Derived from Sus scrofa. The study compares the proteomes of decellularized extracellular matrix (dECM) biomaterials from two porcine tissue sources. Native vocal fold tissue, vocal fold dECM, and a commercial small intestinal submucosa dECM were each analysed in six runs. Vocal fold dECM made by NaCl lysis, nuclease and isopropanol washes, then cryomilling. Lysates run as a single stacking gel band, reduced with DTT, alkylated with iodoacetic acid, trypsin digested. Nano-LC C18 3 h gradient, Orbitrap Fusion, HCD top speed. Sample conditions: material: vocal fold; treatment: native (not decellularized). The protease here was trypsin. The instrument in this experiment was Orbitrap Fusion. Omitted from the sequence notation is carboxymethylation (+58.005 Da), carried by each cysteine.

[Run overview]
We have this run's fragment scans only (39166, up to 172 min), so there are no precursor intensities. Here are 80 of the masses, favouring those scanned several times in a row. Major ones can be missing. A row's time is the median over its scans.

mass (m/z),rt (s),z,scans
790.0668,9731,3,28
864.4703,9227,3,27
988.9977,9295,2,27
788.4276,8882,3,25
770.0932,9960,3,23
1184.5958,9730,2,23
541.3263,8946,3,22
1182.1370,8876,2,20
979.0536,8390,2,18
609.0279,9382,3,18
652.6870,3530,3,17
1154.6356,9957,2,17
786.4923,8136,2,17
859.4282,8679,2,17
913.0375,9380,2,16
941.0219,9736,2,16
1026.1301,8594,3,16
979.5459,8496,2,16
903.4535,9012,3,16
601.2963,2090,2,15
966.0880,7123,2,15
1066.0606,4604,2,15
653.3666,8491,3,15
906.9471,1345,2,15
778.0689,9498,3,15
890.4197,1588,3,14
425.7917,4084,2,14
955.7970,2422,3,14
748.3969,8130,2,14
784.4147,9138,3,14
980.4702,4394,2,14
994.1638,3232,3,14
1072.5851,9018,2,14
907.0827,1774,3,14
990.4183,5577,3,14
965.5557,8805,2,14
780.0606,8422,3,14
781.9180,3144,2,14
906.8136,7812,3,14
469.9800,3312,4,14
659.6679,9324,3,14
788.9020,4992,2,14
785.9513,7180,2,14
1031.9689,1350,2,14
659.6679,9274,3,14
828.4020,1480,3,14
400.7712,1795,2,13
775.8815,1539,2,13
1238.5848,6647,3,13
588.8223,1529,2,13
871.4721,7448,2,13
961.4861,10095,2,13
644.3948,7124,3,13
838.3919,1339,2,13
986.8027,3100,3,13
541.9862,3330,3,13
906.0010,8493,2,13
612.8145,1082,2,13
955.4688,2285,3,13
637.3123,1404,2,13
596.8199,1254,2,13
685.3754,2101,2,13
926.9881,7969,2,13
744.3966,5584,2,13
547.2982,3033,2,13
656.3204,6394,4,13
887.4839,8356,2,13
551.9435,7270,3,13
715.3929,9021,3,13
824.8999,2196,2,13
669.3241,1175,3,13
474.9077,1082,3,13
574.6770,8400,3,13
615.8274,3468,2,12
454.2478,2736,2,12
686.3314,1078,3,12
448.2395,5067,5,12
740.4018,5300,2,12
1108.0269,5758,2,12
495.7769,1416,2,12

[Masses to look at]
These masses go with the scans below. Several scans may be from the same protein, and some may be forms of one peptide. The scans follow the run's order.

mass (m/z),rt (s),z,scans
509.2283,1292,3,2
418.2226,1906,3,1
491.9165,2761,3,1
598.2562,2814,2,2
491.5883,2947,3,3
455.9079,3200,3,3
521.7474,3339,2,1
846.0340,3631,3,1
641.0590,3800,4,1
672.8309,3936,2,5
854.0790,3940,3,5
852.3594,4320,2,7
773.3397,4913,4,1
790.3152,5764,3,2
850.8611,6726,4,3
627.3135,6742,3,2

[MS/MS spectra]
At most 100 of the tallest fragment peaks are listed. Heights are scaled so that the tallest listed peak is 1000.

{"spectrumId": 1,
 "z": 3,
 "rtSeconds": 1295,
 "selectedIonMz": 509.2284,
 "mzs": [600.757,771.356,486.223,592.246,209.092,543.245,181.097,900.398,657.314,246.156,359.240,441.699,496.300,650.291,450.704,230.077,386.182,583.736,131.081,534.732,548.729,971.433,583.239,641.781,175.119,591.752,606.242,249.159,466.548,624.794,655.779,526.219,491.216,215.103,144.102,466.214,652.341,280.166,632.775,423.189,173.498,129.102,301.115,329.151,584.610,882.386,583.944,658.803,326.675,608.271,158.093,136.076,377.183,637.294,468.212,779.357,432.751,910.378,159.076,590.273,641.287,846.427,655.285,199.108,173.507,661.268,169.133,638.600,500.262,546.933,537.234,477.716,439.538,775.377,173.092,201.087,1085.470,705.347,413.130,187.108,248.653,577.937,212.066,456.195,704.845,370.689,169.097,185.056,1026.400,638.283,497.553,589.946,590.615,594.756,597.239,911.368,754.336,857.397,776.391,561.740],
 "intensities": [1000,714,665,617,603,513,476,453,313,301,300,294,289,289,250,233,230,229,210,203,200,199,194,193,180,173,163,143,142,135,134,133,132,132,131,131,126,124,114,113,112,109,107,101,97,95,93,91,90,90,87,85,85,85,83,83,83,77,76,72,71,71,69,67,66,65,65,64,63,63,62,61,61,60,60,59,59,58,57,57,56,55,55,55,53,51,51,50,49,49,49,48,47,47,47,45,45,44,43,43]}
Identified fragments: 175.119 is y1; 246.156 is y2; 359.240 is y3; 496.300 is y4; 248.653 is y4^2+; 657.314 is y5; 771.356 is y6; 386.182 is y6^2+; 900.398 is y7; 450.704 is y7^2+; 971.433 is y8; 486.223 is y8^2+; 1085.470 is y9; 543.245 is y9^2+; 600.757 is y10^2+; 650.291 is y11^2+; 466.214 is y12^3+; 158.093 is y1-NH3; 754.336 is y6-NH3; 882.386 is y7-H2O; 441.699 is y7-H2O^2+; 534.732 is y9-NH3^2+; 591.752 is y10-H2O^2+; 592.246 is y10-NH3^2+; 641.287 is y11-H2O^2+; 641.781 is y11-NH3^2+; 209.092 is b2-H2O; 423.189 is b4-H2O; 537.234 is b5-H2O; 608.271 is b6-H2O; 199.108 is a2; 173.092 is internal-AE-CO; 187.108 is internal-VD-CO; 201.087 is internal-AE; 215.103 is internal-VD; 230.077 is internal-DN; 301.115 is internal-DNA; 466.548 is y12^3+ 13C
Proposed peptide: EPVDNAENCHLAR (prob. 0.99)
Protein: Serotransferrin (TF, P09571)

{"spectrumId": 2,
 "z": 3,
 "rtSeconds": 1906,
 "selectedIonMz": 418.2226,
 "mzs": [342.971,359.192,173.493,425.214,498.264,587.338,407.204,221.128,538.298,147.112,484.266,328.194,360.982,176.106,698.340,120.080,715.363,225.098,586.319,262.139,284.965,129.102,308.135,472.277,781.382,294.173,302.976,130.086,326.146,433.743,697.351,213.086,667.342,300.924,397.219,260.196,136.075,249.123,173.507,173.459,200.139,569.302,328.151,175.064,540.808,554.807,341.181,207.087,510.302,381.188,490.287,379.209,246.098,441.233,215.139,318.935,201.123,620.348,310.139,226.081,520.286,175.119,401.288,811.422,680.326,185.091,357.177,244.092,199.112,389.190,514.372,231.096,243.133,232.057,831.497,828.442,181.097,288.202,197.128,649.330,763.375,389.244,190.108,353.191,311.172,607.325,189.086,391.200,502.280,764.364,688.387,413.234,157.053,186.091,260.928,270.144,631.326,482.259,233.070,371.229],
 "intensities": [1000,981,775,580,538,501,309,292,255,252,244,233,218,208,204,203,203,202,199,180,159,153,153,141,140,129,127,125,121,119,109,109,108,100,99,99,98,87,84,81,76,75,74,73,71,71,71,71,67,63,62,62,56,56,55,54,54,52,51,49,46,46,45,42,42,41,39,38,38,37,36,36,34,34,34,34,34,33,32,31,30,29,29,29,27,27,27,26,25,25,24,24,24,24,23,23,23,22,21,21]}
Identified fragments: 147.112 is y1; 262.139 is y2; 359.192 is y3; 472.277 is y4; 586.319 is y5; 715.363 is y6; 828.442 is y7; 225.098 is b2; 326.146 is b3; 425.214 is b4; 538.298 is b5; 667.342 is b6; 781.382 is b7; 391.200 is b7^2+; 129.102 is y1-H2O; 130.086 is y1-NH3; 341.181 is y3-H2O; 697.351 is y6-H2O; 698.340 is y6-NH3; 811.422 is y7-NH3; 207.087 is b2-H2O; 308.135 is b3-H2O; 407.204 is b4-H2O; 520.286 is b5-H2O; 649.330 is b6-H2O; 763.375 is b7-H2O; 764.364 is b7-NH3; 397.219 is a4; 510.302 is a5; 357.177 is internal-LEN
Proposed peptide: HSTVLENLPDK (prob. 0.99)
Protein: Serotransferrin (TF, P09571)

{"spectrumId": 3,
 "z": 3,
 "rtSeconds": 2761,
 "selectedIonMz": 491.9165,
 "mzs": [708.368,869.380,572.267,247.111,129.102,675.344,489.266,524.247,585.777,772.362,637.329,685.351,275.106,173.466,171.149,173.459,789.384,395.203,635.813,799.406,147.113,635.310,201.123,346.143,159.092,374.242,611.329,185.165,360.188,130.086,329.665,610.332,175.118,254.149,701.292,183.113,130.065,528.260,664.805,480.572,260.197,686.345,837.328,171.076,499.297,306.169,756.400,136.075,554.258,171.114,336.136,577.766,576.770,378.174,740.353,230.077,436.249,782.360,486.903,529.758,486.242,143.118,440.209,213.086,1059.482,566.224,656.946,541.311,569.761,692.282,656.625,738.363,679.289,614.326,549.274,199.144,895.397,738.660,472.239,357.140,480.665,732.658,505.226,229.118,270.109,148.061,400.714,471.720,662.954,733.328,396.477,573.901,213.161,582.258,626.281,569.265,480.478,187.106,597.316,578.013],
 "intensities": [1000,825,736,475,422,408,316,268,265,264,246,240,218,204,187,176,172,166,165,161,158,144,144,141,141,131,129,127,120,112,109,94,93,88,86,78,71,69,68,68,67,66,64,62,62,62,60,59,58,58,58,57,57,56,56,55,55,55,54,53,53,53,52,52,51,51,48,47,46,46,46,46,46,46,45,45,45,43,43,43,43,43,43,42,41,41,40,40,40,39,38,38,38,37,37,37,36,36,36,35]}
Identified fragments: 147.113 is y1; 260.197 is y2; 374.242 is y3; 489.266 is y4; 675.344 is y5; 789.384 is y6; 360.188 is b4; 572.267 is b6; 685.351 is b7; 129.102 is y1-H2O; 130.086 is y1-NH3; 472.239 is y4-NH3; 329.665 is y5-NH3^2+; 772.362 is y6-NH3; 664.805 is y12-NH3^2+; 440.209 is b5-NH3; 554.258 is b6-H2O; 782.360 is b8-NH3; 486.242 is precursor-NH3^3+; 270.109 is internal-GPD; 357.140 is internal-SGPD; 159.092 is imm. W
Proposed peptide: KSSGPDLNWN(+0.98)NLK (prob. 0.95)
Protein: Serotransferrin (TF, P09571)

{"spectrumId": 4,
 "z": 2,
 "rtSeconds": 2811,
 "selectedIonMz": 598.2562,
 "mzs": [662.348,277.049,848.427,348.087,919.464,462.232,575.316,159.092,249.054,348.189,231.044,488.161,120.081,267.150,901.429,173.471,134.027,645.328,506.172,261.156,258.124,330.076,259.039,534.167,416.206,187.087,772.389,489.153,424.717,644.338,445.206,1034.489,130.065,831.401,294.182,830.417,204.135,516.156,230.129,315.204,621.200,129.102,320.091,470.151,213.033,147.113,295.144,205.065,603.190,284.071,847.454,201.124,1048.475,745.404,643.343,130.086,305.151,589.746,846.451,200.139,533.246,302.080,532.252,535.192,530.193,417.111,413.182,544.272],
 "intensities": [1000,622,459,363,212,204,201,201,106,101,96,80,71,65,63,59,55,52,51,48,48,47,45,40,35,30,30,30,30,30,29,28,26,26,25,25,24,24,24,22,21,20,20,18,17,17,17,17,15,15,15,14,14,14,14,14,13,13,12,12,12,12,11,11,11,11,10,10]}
Identified fragments: 147.113 is y1; 204.135 is y2; 261.156 is y3; 348.189 is y4; 462.232 is y5; 575.316 is y6; 662.348 is y7; 848.427 is y8; 424.717 is y8^2+; 919.464 is y9; 1034.489 is y10; 277.049 is b2; 348.087 is b3; 534.167 is b4; 621.200 is b5; 129.102 is y1-H2O; 130.086 is y1-NH3; 445.206 is y5-NH3; 644.338 is y7-H2O; 830.417 is y8-H2O; 831.401 is y8-NH3; 416.206 is y8-NH3^2+; 259.039 is b2-H2O; 330.076 is b3-H2O; 516.156 is b4-H2O; 603.190 is b5-H2O; 134.027 is a1; 249.054 is a2; 320.091 is a3; 506.172 is a4; 589.746 is precursor-NH3^2+; 201.124 is internal-SI; 230.129 is internal-AW-CO; 258.124 is internal-AW; 159.092 is imm. W
Proposed peptide: CDAWSINSGGK (prob. 0.99)
Protein: Serotransferrin (TF, P09571)

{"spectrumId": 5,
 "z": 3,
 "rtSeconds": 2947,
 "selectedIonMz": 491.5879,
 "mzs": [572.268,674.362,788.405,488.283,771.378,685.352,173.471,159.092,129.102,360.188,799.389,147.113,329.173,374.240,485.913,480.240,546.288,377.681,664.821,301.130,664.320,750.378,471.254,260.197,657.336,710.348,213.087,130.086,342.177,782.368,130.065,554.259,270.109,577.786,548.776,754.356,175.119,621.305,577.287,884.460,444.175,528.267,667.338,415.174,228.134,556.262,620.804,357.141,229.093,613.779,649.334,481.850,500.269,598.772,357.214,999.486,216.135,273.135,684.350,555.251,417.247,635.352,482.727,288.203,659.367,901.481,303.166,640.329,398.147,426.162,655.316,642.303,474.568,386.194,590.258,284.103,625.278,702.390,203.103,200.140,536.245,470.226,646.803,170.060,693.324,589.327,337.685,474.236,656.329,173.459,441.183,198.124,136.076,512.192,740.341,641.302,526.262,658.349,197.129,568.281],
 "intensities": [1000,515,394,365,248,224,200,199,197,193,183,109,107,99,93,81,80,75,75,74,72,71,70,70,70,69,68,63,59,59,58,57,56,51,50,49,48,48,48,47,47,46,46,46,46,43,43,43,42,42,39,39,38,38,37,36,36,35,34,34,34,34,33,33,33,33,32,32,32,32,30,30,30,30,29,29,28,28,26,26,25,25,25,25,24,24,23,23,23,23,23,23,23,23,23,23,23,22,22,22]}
Against scan 3, this peptide measures about 0.99 Da lighter. Recurring here: scan 3's b4, b6, b7, y1, y2 and y3. Shifted by that mass: scan 3's y4 to 488.283, y5 to 674.362, y6 to 788.405.
Identified fragments: 147.113 is y1; 260.197 is y2; 374.240 is y3; 488.283 is y4; 674.362 is y5; 337.685 is y5^2+; 788.405 is y6; 901.481 is y7; 216.135 is b2; 303.166 is b3; 360.188 is b4; 572.268 is b6; 685.352 is b7; 799.389 is b8; 129.102 is y1-H2O; 130.086 is y1-NH3; 357.214 is y3-NH3; 471.254 is y4-NH3; 657.336 is y5-NH3; 329.173 is y5-NH3^2+; 771.378 is y6-NH3; 386.194 is y6-NH3^2+; 884.460 is y7-NH3; 999.486 is y8-NH3; 548.776 is y9-NH3^2+; 577.287 is y10-NH3^2+; 620.804 is y11-NH3^2+; 664.320 is y12-NH3^2+; 198.124 is b2-H2O; 342.177 is b4-H2O; 554.259 is b6-H2O; 667.338 is b7-H2O; 782.368 is b8-NH3; 598.772 is b11-NH3^2+; 655.316 is b12-NH3^2+; 485.913 is precursor-NH3^3+; 200.140 is internal-LN-CO; 213.087 is internal-PD; 228.134 is internal-LN; 229.093 is internal-NN; 270.109 is internal-GPD; 273.135 is internal-NW-CO; 301.130 is internal-NW; 357.141 is internal-SGPD; 415.174 is internal-NWN; 740.341 is internal-PDLNWN; 159.092 is imm. W; 577.786 is y10-NH3^2+ 13C; 621.305 is y11-NH3^2+ 13C; 664.821 is y12-NH3^2+ 13C
Proposed peptide: KSSGPDLNWNNLK (prob. 0.99)
Protein: Serotransferrin (TF, P09571)

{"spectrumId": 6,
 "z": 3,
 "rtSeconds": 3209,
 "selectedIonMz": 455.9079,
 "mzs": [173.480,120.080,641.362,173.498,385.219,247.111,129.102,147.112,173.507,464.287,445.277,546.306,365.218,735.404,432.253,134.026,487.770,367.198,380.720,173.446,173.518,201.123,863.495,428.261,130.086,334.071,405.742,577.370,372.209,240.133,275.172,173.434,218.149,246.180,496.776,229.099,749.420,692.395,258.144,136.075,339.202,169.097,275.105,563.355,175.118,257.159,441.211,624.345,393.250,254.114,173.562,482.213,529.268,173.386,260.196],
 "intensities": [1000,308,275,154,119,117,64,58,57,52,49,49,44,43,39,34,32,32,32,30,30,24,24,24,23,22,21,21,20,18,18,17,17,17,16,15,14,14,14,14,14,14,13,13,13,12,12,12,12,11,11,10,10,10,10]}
Identified fragments: 147.112 is y1; 246.180 is y2; 393.250 is y3; 464.287 is y4; 563.355 is y5; 735.404 is y7; 863.495 is y8; 432.253 is y8^2+; 496.776 is y9^2+; 546.306 is y10^2+; 275.105 is b2; 129.102 is y1-H2O; 130.086 is y1-NH3; 487.770 is y9-H2O^2+; 134.026 is a1; 247.111 is a2; 120.080 is imm. F
Proposed peptide: CLVEKGDVAFVK (prob. 0.99)
Protein: Serotransferrin (TF, P09571) (or a close relative)

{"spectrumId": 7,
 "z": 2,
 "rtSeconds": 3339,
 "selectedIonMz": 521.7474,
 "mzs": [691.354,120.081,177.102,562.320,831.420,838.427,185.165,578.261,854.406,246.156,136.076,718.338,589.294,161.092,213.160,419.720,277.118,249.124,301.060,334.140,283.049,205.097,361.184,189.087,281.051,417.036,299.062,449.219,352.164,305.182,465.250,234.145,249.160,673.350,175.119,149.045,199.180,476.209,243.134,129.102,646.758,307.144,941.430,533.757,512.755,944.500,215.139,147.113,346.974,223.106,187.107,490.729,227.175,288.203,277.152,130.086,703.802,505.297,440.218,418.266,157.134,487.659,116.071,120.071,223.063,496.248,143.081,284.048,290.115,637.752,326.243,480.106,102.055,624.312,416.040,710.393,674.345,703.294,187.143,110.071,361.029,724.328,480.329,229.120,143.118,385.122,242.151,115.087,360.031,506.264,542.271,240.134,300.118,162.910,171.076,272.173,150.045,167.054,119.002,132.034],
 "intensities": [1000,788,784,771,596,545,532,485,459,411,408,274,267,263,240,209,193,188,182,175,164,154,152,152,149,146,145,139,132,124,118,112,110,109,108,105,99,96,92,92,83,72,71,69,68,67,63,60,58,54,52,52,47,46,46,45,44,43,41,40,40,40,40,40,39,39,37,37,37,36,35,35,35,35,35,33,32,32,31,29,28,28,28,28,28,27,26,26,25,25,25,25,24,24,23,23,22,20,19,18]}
Identified fragments: 175.119 is y1; 288.203 is y2; 449.219 is y3; 578.261 is y4; 854.406 is y6; 189.087 is b2; 171.076 is b2-H2O; 334.140 is b3-H2O; 161.092 is a2; 102.055 is imm. E; 136.076 is imm. Y
Proposed peptide: TSYLECIR (prob. 0.99)
Protein: a variant or close relative of Serotransferrin (TF, P09571)

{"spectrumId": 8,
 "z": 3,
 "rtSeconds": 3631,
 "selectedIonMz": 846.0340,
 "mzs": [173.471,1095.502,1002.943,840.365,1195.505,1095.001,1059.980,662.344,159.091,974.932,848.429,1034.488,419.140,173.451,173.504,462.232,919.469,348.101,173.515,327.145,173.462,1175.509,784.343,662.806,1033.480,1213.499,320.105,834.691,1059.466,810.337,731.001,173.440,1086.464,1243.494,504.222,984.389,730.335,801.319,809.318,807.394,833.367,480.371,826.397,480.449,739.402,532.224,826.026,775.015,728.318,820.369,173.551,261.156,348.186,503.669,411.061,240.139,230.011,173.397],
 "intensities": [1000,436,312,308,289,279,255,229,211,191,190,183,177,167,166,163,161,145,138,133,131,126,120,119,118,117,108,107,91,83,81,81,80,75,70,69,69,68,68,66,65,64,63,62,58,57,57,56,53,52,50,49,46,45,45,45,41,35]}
Against scan 4, this peptide measures about 1340.58 Da heavier. Shared peaks include that scan's y3, y4, y5, y7, y8, y9 and y10. Shifted by that mass, divided by the ion's charge: that scan's y8^2+ to 1095.001 (y20^2+ here).
Identified fragments: 261.156 is y3; 348.186 is y4; 462.232 is y5; 662.344 is y7; 848.429 is y8; 919.469 is y9; 1034.488 is y10; 1195.505 is y11; 1002.943 is y18^2+; 1059.466 is y19^2+; 1095.001 is y20^2+; 730.335 is y20^3+; 1175.509 is y21^2+; 348.101 is b2; 419.140 is b3; 532.224 is b4; 984.389 is b8; 1213.499 is b10; 809.318 is b13^2+; 320.105 is a2; 840.365 is precursor-NH3^3+; 159.091 is imm. W; 1095.502 is y20^2+ 13C
Proposed peptide: WCAIGHEETQKCDAWSINSGGK (prob. 0.99)
Protein: Serotransferrin (TF, P09571)

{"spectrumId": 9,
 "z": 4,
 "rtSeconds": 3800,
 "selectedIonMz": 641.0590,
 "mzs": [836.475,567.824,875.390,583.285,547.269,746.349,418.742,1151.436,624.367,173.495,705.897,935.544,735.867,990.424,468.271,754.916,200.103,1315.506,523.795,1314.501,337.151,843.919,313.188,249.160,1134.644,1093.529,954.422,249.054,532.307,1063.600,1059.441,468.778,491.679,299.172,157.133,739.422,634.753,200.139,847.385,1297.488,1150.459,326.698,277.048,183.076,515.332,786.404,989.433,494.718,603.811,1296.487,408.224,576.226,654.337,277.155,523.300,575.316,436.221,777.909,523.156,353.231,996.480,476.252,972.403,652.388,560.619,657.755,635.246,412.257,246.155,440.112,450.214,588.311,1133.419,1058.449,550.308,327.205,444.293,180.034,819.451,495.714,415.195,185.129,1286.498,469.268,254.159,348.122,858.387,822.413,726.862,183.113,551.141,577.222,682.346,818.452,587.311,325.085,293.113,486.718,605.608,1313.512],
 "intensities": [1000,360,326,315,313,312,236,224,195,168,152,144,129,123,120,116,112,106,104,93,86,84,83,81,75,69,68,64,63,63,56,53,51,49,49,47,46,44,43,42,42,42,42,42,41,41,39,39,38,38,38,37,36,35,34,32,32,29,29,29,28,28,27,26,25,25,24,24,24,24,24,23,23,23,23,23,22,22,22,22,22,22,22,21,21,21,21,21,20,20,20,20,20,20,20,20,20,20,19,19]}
Identified fragments: 246.155 is y2; 444.293 is y4; 515.332 is y5; 652.388 is y6; 326.698 is y6^2+; 739.422 is y7; 836.475 is y8; 418.742 is y8^2+; 935.544 is y9; 468.271 is y9^2+; 1063.600 is y10; 532.307 is y10^2+; 1134.644 is y11; 567.824 is y11^2+; 624.367 is y12^2+; 705.897 is y13^2+; 786.404 is y14^2+; 843.919 is y15^2+; 254.159 is b2; 353.231 is b3; 583.285 is b5; 746.349 is b6; 875.390 is b7; 990.424 is b8; 495.714 is b8^2+; 1151.436 is b9; 576.226 is b9^2+; 1314.501 is b10; 657.755 is b10^2+; 819.451 is y8-NH3; 523.300 is y10-H2O^2+; 523.795 is y10-NH3^2+; 972.403 is b8-H2O; 1133.419 is b9-H2O; 1296.487 is b10-H2O; 1297.488 is b10-NH3; 1286.498 is a10; 157.133 is internal-LA-CO; 185.129 is internal-LA; 200.103 is internal-AQ; 249.054 is internal-N(+0.98)C-CO; 249.160 is internal-YL-CO; 277.048 is internal-N(+0.98)C; 277.155 is internal-YL; 293.113 is internal-YE; 299.172 is internal-AQV; 313.188 is internal-LAQ; 325.085 is internal-CY; 412.257 is internal-LAQV; 440.112 is internal-N(+0.98)CY; 476.252 is internal-YLAQ; 1315.506 is b10 13C
Proposed peptide: RPVDDYEN(+0.98)CYLAQVPSHAVVAR (prob. 0.99)
Protein: Serotransferrin (TF, P09571) (or a close relative)

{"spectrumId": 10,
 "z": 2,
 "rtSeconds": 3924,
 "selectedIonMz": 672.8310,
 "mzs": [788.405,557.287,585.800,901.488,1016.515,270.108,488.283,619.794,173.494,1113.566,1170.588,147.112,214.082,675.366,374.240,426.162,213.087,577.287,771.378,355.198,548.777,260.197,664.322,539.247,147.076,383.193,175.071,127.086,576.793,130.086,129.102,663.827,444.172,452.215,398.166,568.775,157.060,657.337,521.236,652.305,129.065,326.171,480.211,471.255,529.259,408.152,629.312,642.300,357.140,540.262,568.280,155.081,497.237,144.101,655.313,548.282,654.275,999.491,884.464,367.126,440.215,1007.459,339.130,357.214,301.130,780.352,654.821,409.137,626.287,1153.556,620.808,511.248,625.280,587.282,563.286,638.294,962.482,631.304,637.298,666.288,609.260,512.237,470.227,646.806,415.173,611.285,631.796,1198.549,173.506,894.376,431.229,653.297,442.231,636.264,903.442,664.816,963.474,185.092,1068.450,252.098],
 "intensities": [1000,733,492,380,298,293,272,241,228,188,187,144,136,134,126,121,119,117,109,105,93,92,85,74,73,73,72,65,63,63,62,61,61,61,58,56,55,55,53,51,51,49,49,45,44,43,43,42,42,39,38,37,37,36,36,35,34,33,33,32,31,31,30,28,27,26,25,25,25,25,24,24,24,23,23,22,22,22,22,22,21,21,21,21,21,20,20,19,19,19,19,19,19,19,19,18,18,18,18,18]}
Relative to scan 5, this peptide measures about 128.09 Da lighter. The peaks in common include scan 5's y1, y2, y3, y4, y6 and y7. Moved by the same mass: scan 5's b3 to 175.071 (b2 here), b6 to 444.172 (b5 here).
Identified fragments: 147.112 is y1; 260.197 is y2; 374.240 is y3; 488.283 is y4; 788.405 is y6; 901.488 is y7; 1016.515 is y8; 1113.566 is y9; 557.287 is y9^2+; 1170.588 is y10; 585.800 is y10^2+; 629.312 is y11^2+; 175.071 is b2; 444.172 is b5; 1198.549 is b11; 129.102 is y1-H2O; 130.086 is y1-NH3; 357.214 is y3-NH3; 471.255 is y4-NH3; 657.337 is y5-NH3; 771.378 is y6-NH3; 884.464 is y7-NH3; 999.491 is y8-NH3; 548.282 is y9-H2O^2+; 548.777 is y9-NH3^2+; 1153.556 is y10-NH3; 576.793 is y10-H2O^2+; 577.287 is y10-NH3^2+; 157.060 is b2-H2O; 214.082 is b3-H2O; 426.162 is b5-H2O; 539.247 is b6-H2O; 654.275 is b7-NH3; 147.076 is a2; 663.827 is precursor-H2O^2+; 664.322 is precursor-NH3^2+; 127.086 is internal-GP-CO; 155.081 is internal-GP; 185.092 is internal-PD-CO; 213.087 is internal-PD; 270.108 is internal-GPD; 301.130 is internal-NW; 326.171 is internal-PDL; 357.140 is internal-SGPD; 383.193 is internal-GPDL; 415.173 is internal-NWN; 440.215 is internal-PDLN
Proposed peptide: SSGPDLNWNNLK (prob. 0.99)
Protein: Serotransferrin (TF, P09571)

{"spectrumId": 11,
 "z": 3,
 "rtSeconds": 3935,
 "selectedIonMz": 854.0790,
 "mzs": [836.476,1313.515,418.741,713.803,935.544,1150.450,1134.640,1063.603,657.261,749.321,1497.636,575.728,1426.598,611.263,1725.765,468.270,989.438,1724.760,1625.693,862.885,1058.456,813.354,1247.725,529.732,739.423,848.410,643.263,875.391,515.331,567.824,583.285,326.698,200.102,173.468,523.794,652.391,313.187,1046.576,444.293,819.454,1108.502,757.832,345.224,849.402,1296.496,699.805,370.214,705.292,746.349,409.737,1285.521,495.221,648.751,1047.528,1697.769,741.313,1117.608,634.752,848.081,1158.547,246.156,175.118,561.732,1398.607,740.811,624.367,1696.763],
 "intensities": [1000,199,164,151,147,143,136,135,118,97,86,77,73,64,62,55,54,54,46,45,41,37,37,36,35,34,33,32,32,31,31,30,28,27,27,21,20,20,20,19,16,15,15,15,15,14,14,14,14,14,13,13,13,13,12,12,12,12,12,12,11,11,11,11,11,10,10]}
Compared with scan 9, the neutral mass is about 0.99 Da lighter. Shared peaks include scan 9's y7, y8, y8^2+, y9, y10, y11, y11^2+ and y12^2+. Shifted by that mass, divided by the ion's charge: that scan's b8 to 989.438, b8^2+ to 495.221, b9 to 1150.450, b9^2+ to 575.728, b10 to 1313.515.
Identified fragments: 175.118 is y1; 246.156 is y2; 345.224 is y3; 444.293 is y4; 515.331 is y5; 652.391 is y6; 326.698 is y6^2+; 739.423 is y7; 370.214 is y7^2+; 836.476 is y8; 418.741 is y8^2+; 935.544 is y9; 1063.603 is y10; 1134.640 is y11; 567.824 is y11^2+; 1247.725 is y12; 624.367 is y12^2+; 583.285 is b5; 746.349 is b6; 875.391 is b7; 989.438 is b8; 495.221 is b8^2+; 1150.450 is b9; 575.728 is b9^2+; 1313.515 is b10; 657.261 is b10^2+; 1426.598 is b11; 713.803 is b11^2+; 1497.636 is b12; 749.321 is b12^2+; 1625.693 is b13; 813.354 is b13^2+; 1724.760 is b14; 862.885 is b14^2+; 1108.502 is b19^2+; 819.454 is y8-NH3; 409.737 is y8-H2O^2+; 1046.576 is y10-NH3; 523.794 is y10-NH3^2+; 1117.608 is y11-NH3; 1296.496 is b10-NH3; 648.751 is b10-NH3^2+; 705.292 is b11-NH3^2+; 740.811 is b12-NH3^2+; 1285.521 is a10; 1398.607 is a11; 1696.763 is a14; 848.081 is precursor-H2O^3+; 848.410 is precursor-NH3^3+; 200.102 is internal-AQ; 313.187 is internal-LAQ; 741.313 is b12-NH3^2+ 13C; 1697.769 is a14 13C; 1725.765 is b14 13C
Proposed peptide: RPVDDYENCYLAQVPSHAVVAR (prob. 0.99)
Protein: Serotransferrin (TF, P09571) (or a close relative)

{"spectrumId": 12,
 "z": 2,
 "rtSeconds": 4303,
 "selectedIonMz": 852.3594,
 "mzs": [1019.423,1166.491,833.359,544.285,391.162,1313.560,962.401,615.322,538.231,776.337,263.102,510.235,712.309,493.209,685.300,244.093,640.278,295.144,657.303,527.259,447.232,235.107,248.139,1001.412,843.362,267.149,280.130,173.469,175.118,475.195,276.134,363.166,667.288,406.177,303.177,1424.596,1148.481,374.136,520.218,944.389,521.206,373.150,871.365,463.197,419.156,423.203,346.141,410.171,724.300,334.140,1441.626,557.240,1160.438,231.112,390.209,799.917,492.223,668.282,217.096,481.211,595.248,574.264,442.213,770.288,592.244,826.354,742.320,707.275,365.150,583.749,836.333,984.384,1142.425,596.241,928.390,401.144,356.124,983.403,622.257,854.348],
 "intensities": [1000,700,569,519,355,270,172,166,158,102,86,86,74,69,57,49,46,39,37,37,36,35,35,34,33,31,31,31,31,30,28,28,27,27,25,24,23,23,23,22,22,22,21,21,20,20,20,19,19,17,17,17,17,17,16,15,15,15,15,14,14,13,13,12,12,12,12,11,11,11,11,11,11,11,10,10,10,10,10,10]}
Identified fragments: 175.118 is y1; 303.177 is y2; 390.209 is y3; 447.232 is y4; 544.285 is y5; 615.322 is y6; 776.337 is y7; 833.359 is y8; 962.401 is y9; 1019.423 is y10; 1166.491 is y11; 583.749 is y11^2+; 1313.560 is y12; 1441.626 is y13; 263.102 is b2; 391.162 is b3; 538.231 is b4; 685.300 is b5; 742.320 is b6; 871.365 is b7; 928.390 is b8; 1160.438 is b10; 527.259 is y5-NH3; 944.389 is y9-H2O; 1001.412 is y10-H2O; 1148.481 is y11-H2O; 1424.596 is y13-NH3; 712.309 is y13-H2O^2+; 373.150 is b3-H2O; 374.136 is b3-NH3; 520.218 is b4-H2O; 521.206 is b4-NH3; 667.288 is b5-H2O; 1142.425 is b10-H2O; 235.107 is a2; 363.166 is a3; 510.235 is a4; 657.303 is a5; 843.362 is precursor-H2O^2+; 244.093 is internal-DQ; 248.139 is internal-QF-CO; 267.149 is internal-FF-CO; 276.134 is internal-QF; 295.144 is internal-FF; 334.140 is internal-FGE; 423.203 is internal-QFF; 481.211 is internal-FFGE
Proposed peptide: FDQFFGEGCAPGSQR (prob. 0.99)
Protein: Serotransferrin (TF, P09571)

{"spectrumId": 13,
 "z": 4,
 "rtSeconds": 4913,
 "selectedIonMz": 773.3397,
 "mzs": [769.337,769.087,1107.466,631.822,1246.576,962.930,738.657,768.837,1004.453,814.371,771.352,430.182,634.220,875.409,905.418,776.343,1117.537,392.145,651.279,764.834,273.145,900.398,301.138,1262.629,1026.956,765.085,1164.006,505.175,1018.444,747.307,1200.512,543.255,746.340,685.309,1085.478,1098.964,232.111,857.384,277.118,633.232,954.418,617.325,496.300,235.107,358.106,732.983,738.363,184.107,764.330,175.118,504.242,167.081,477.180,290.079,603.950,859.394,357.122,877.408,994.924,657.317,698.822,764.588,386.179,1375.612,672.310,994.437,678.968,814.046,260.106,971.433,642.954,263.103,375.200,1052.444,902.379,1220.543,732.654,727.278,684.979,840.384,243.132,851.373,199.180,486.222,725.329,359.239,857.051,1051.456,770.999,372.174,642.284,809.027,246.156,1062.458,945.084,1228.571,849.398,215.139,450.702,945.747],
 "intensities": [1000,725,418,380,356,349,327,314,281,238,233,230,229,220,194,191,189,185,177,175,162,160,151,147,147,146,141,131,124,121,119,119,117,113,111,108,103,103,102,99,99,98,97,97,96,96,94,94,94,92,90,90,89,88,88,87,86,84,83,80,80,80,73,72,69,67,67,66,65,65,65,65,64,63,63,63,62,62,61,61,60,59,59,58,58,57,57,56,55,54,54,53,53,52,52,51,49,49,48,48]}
Relative to scan 1, this peptide measures about 1564.67 Da heavier. Shared peaks include that scan's y5, y6, y6^2+, y7, y7^2+, y8, y8^2+ and y9.
Identified fragments: 175.118 is y1; 246.156 is y2; 359.239 is y3; 496.300 is y4; 657.317 is y5; 771.352 is y6; 386.179 is y6^2+; 900.398 is y7; 450.702 is y7^2+; 971.433 is y8; 486.222 is y8^2+; 1085.478 is y9; 1200.512 is y10; 698.822 is y12^2+; 905.418 is y16^2+; 603.950 is y16^3+; 962.930 is y17^2+; 642.284 is y17^3+; 1026.956 is y18^2+; 684.979 is y18^3+; 1107.466 is y19^2+; 738.657 is y19^3+; 1164.006 is y20^2+; 776.343 is y20^3+; 1220.543 is y21^2+; 814.046 is y21^3+; 857.051 is y22^3+; 260.106 is b2; 764.330 is b6; 877.408 is b7; 954.418 is y8-NH3; 1018.444 is y18-NH3^2+; 1098.964 is y19-NH3^2+; 357.122 is b3-H2O; 358.106 is b3-NH3; 505.175 is b4-NH3; 633.232 is b5-H2O; 634.220 is b5-NH3; 747.307 is b6-NH3; 859.394 is b7-H2O; 994.437 is b17-H2O^2+; 994.924 is b17-NH3^2+; 1051.456 is b18-H2O^2+; 232.111 is a2; 768.837 is precursor-H2O^4+; 769.087 is precursor-NH3^4+; 215.139 is internal-EL-CO; 235.107 is internal-DF-CO; 243.132 is internal-EL; 263.103 is internal-DF; 277.118 is internal-FE; 290.079 is internal-CQ; 392.145 is internal-DFE; 685.309 is y18^3+ 13C; 769.337 is precursor-NH3^4+ 13C; 857.384 is y22^3+ 13C
Proposed peptide: QMDFELLCQN(+0.98)GAREPVDNAENCHLAR (prob. 0.99)
Protein: Serotransferrin (TF, P09571)

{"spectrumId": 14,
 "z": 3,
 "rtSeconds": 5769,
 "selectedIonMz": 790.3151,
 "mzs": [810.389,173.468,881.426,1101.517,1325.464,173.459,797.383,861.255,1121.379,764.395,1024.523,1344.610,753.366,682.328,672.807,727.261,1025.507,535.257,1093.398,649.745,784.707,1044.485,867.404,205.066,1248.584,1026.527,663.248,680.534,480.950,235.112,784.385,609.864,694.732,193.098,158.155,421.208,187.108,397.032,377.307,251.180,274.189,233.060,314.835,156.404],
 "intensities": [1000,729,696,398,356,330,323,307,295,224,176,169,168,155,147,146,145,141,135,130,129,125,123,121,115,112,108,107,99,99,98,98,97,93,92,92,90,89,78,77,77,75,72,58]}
Identified fragments: 421.208 is y3; 535.257 is y4; 682.328 is y5; 753.366 is y6; 810.389 is y7; 881.426 is y8; 1044.485 is y9; 1101.517 is y10; 1248.584 is y11; 233.060 is b2; 861.255 is b7; 1121.379 is b9; 1325.464 is b11; 205.066 is a2; 235.112 is internal-YA
Proposed peptide: CACSNHEPYFGYAGAFNCLK (prob. 0.99)
Protein: Serotransferrin (TF, P09571)

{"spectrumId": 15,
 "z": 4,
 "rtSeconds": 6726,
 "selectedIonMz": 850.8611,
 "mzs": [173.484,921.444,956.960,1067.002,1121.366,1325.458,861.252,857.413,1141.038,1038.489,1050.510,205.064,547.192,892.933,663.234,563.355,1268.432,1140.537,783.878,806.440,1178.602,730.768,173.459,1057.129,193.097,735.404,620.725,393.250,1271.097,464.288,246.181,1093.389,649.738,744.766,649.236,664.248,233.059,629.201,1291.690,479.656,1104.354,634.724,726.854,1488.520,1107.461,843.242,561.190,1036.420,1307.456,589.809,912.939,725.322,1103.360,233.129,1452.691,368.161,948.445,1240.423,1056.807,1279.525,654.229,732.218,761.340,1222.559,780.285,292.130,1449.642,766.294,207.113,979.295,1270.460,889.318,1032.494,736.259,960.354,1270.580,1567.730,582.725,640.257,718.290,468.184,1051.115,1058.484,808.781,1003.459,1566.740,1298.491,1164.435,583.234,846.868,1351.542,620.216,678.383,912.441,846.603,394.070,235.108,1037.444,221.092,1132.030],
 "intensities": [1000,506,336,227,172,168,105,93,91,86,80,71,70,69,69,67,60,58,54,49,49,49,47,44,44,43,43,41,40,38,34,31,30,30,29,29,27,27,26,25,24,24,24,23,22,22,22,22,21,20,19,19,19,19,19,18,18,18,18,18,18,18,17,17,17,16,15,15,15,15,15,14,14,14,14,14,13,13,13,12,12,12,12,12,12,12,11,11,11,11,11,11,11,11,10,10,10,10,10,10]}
Relative to scan 14, the neutral mass is about 1031.49 Da heavier. Shared peaks include scan 14's b2, b7, b9 and b11. Moved by the same mass: scan 14's y3 to 1452.691 (y13 here), y4 to 1566.740 (y14 here).
Identified fragments: 246.181 is y2; 393.250 is y3; 464.288 is y4; 563.355 is y5; 678.383 is y6; 735.404 is y7; 806.440 is y8; 1050.510 is y10; 1178.602 is y11; 589.809 is y11^2+; 1291.690 is y12; 1452.691 is y13; 726.854 is y13^2+; 1566.740 is y14; 783.878 is y14^2+; 857.413 is y15^2+; 892.933 is y16^2+; 921.444 is y17^2+; 956.960 is y18^2+; 1038.489 is y19^2+; 1067.002 is y20^2+; 1140.537 is y21^2+; 1270.580 is y23^2+; 1056.807 is y28^3+; 233.059 is b2; 394.070 is b3; 732.218 is b6; 861.252 is b7; 479.656 is b8^2+; 1121.366 is b9; 561.190 is b9^2+; 1268.432 is b10; 634.724 is b10^2+; 1325.458 is b11; 663.234 is b11^2+; 1488.520 is b12; 744.766 is b12^2+; 780.285 is b13^2+; 808.781 is b14^2+; 1032.494 is y10-H2O; 912.441 is y17-H2O^2+; 912.939 is y17-NH3^2+; 948.445 is y18-NH3^2+; 1058.484 is y20-NH3^2+; 1132.030 is y21-NH3^2+; 843.242 is b7-H2O; 1103.360 is b9-H2O; 1104.354 is b9-NH3; 1307.456 is b11-H2O; 654.229 is b11-H2O^2+; 736.259 is b12-NH3^2+; 205.064 is a2; 846.603 is precursor-NH3^4+; 193.097 is internal-GY-CO; 207.113 is internal-YA-CO; 221.092 is internal-GY; 235.108 is internal-YA; 292.130 is internal-GYA; 368.161 is internal-YFG; 468.184 is internal-SNHE; 1141.038 is y21^2+ 13C
Proposed peptide: CACSNHEPYFGYAGAFNCLKEDAGDVAFVK (prob. 0.99)
Protein: Serotransferrin (TF, P09571)

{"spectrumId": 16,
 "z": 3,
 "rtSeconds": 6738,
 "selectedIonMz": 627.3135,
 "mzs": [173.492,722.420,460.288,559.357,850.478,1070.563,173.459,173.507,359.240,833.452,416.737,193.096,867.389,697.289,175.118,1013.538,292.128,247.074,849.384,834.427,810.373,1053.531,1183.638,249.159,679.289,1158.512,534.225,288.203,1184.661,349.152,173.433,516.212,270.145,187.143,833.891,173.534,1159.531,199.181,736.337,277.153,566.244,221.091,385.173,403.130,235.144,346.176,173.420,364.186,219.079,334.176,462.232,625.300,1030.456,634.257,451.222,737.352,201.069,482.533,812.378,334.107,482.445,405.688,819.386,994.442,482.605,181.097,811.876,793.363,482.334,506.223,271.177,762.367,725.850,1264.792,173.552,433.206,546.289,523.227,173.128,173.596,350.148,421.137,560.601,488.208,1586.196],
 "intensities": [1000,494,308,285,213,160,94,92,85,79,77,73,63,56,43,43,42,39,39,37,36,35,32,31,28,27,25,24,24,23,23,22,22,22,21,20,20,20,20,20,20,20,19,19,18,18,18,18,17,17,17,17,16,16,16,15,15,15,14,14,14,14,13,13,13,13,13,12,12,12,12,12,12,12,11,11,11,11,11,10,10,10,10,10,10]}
Identified fragments: 175.118 is y1; 288.203 is y2; 359.240 is y3; 460.288 is y4; 559.357 is y5; 722.420 is y6; 850.478 is y7; 1013.538 is y8; 1070.563 is y9; 1183.638 is y10; 247.074 is b2; 334.107 is b3; 421.137 is b4; 534.225 is b5; 697.289 is b6; 810.373 is b7; 867.389 is b8; 1030.456 is b9; 1158.512 is b10; 271.177 is y2-NH3; 833.452 is y7-NH3; 416.737 is y7-H2O^2+; 1053.531 is y9-NH3; 403.130 is b4-H2O; 516.212 is b5-H2O; 849.384 is b8-H2O; 219.079 is a2; 193.096 is internal-GY-CO; 221.091 is internal-GY; 249.159 is internal-LY-CO; 277.153 is internal-LY; 292.128 is internal-YQ; 334.176 is internal-YLG; 346.176 is internal-SLY-H2O; 349.152 is internal-GYQ; 364.186 is internal-SLY; 451.222 is internal-SSLY; 462.232 is internal-LGYQ
Proposed peptide: MDSSLYLGYQYVTALR (prob. 0.99)
Protein: Serotransferrin (TF, P09571)

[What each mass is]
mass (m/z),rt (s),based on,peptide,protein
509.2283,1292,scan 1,EPVDNAENCHLAR,TF
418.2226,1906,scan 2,HSTVLENLPDK,TF
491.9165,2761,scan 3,KSSGPDLNWN(+0.98)NLK,TF
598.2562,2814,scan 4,CDAWSINSGGK,TF
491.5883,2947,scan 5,KSSGPDLNWNNLK,TF
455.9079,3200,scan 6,CLVEKGDVAFVK,TF (or a close relative)
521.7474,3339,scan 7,TSYLECIR,a variant or close relative of TF
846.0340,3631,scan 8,WCAIGHEETQKCDAWSINSGGK,TF
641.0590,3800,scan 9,RPVDDYEN(+0.98)CYLAQVPSHAVVAR,TF (or a close relative)
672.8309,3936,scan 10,SSGPDLNWNNLK,TF
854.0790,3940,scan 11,RPVDDYENCYLAQVPSHAVVAR,TF (or a close relative)
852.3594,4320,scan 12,FDQFFGEGCAPGSQR,TF
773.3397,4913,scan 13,QMDFELLCQN(+0.98)GAREPVDNAENCHLAR,TF
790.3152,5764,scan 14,CACSNHEPYFGYAGAFNCLK,TF
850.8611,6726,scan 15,CACSNHEPYFGYAGAFNCLKEDAGDVAFVK,TF
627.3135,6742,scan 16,MDSSLYLGYQYVTALR,TF

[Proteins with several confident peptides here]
- Scans 1, 2, 3, 4, 5, 6, 7, 8, 9, 10, 11, 12, 13, 14, 15 and 16: 14 peptides of Serotransferrin (TF, P09571) or of its close relatives.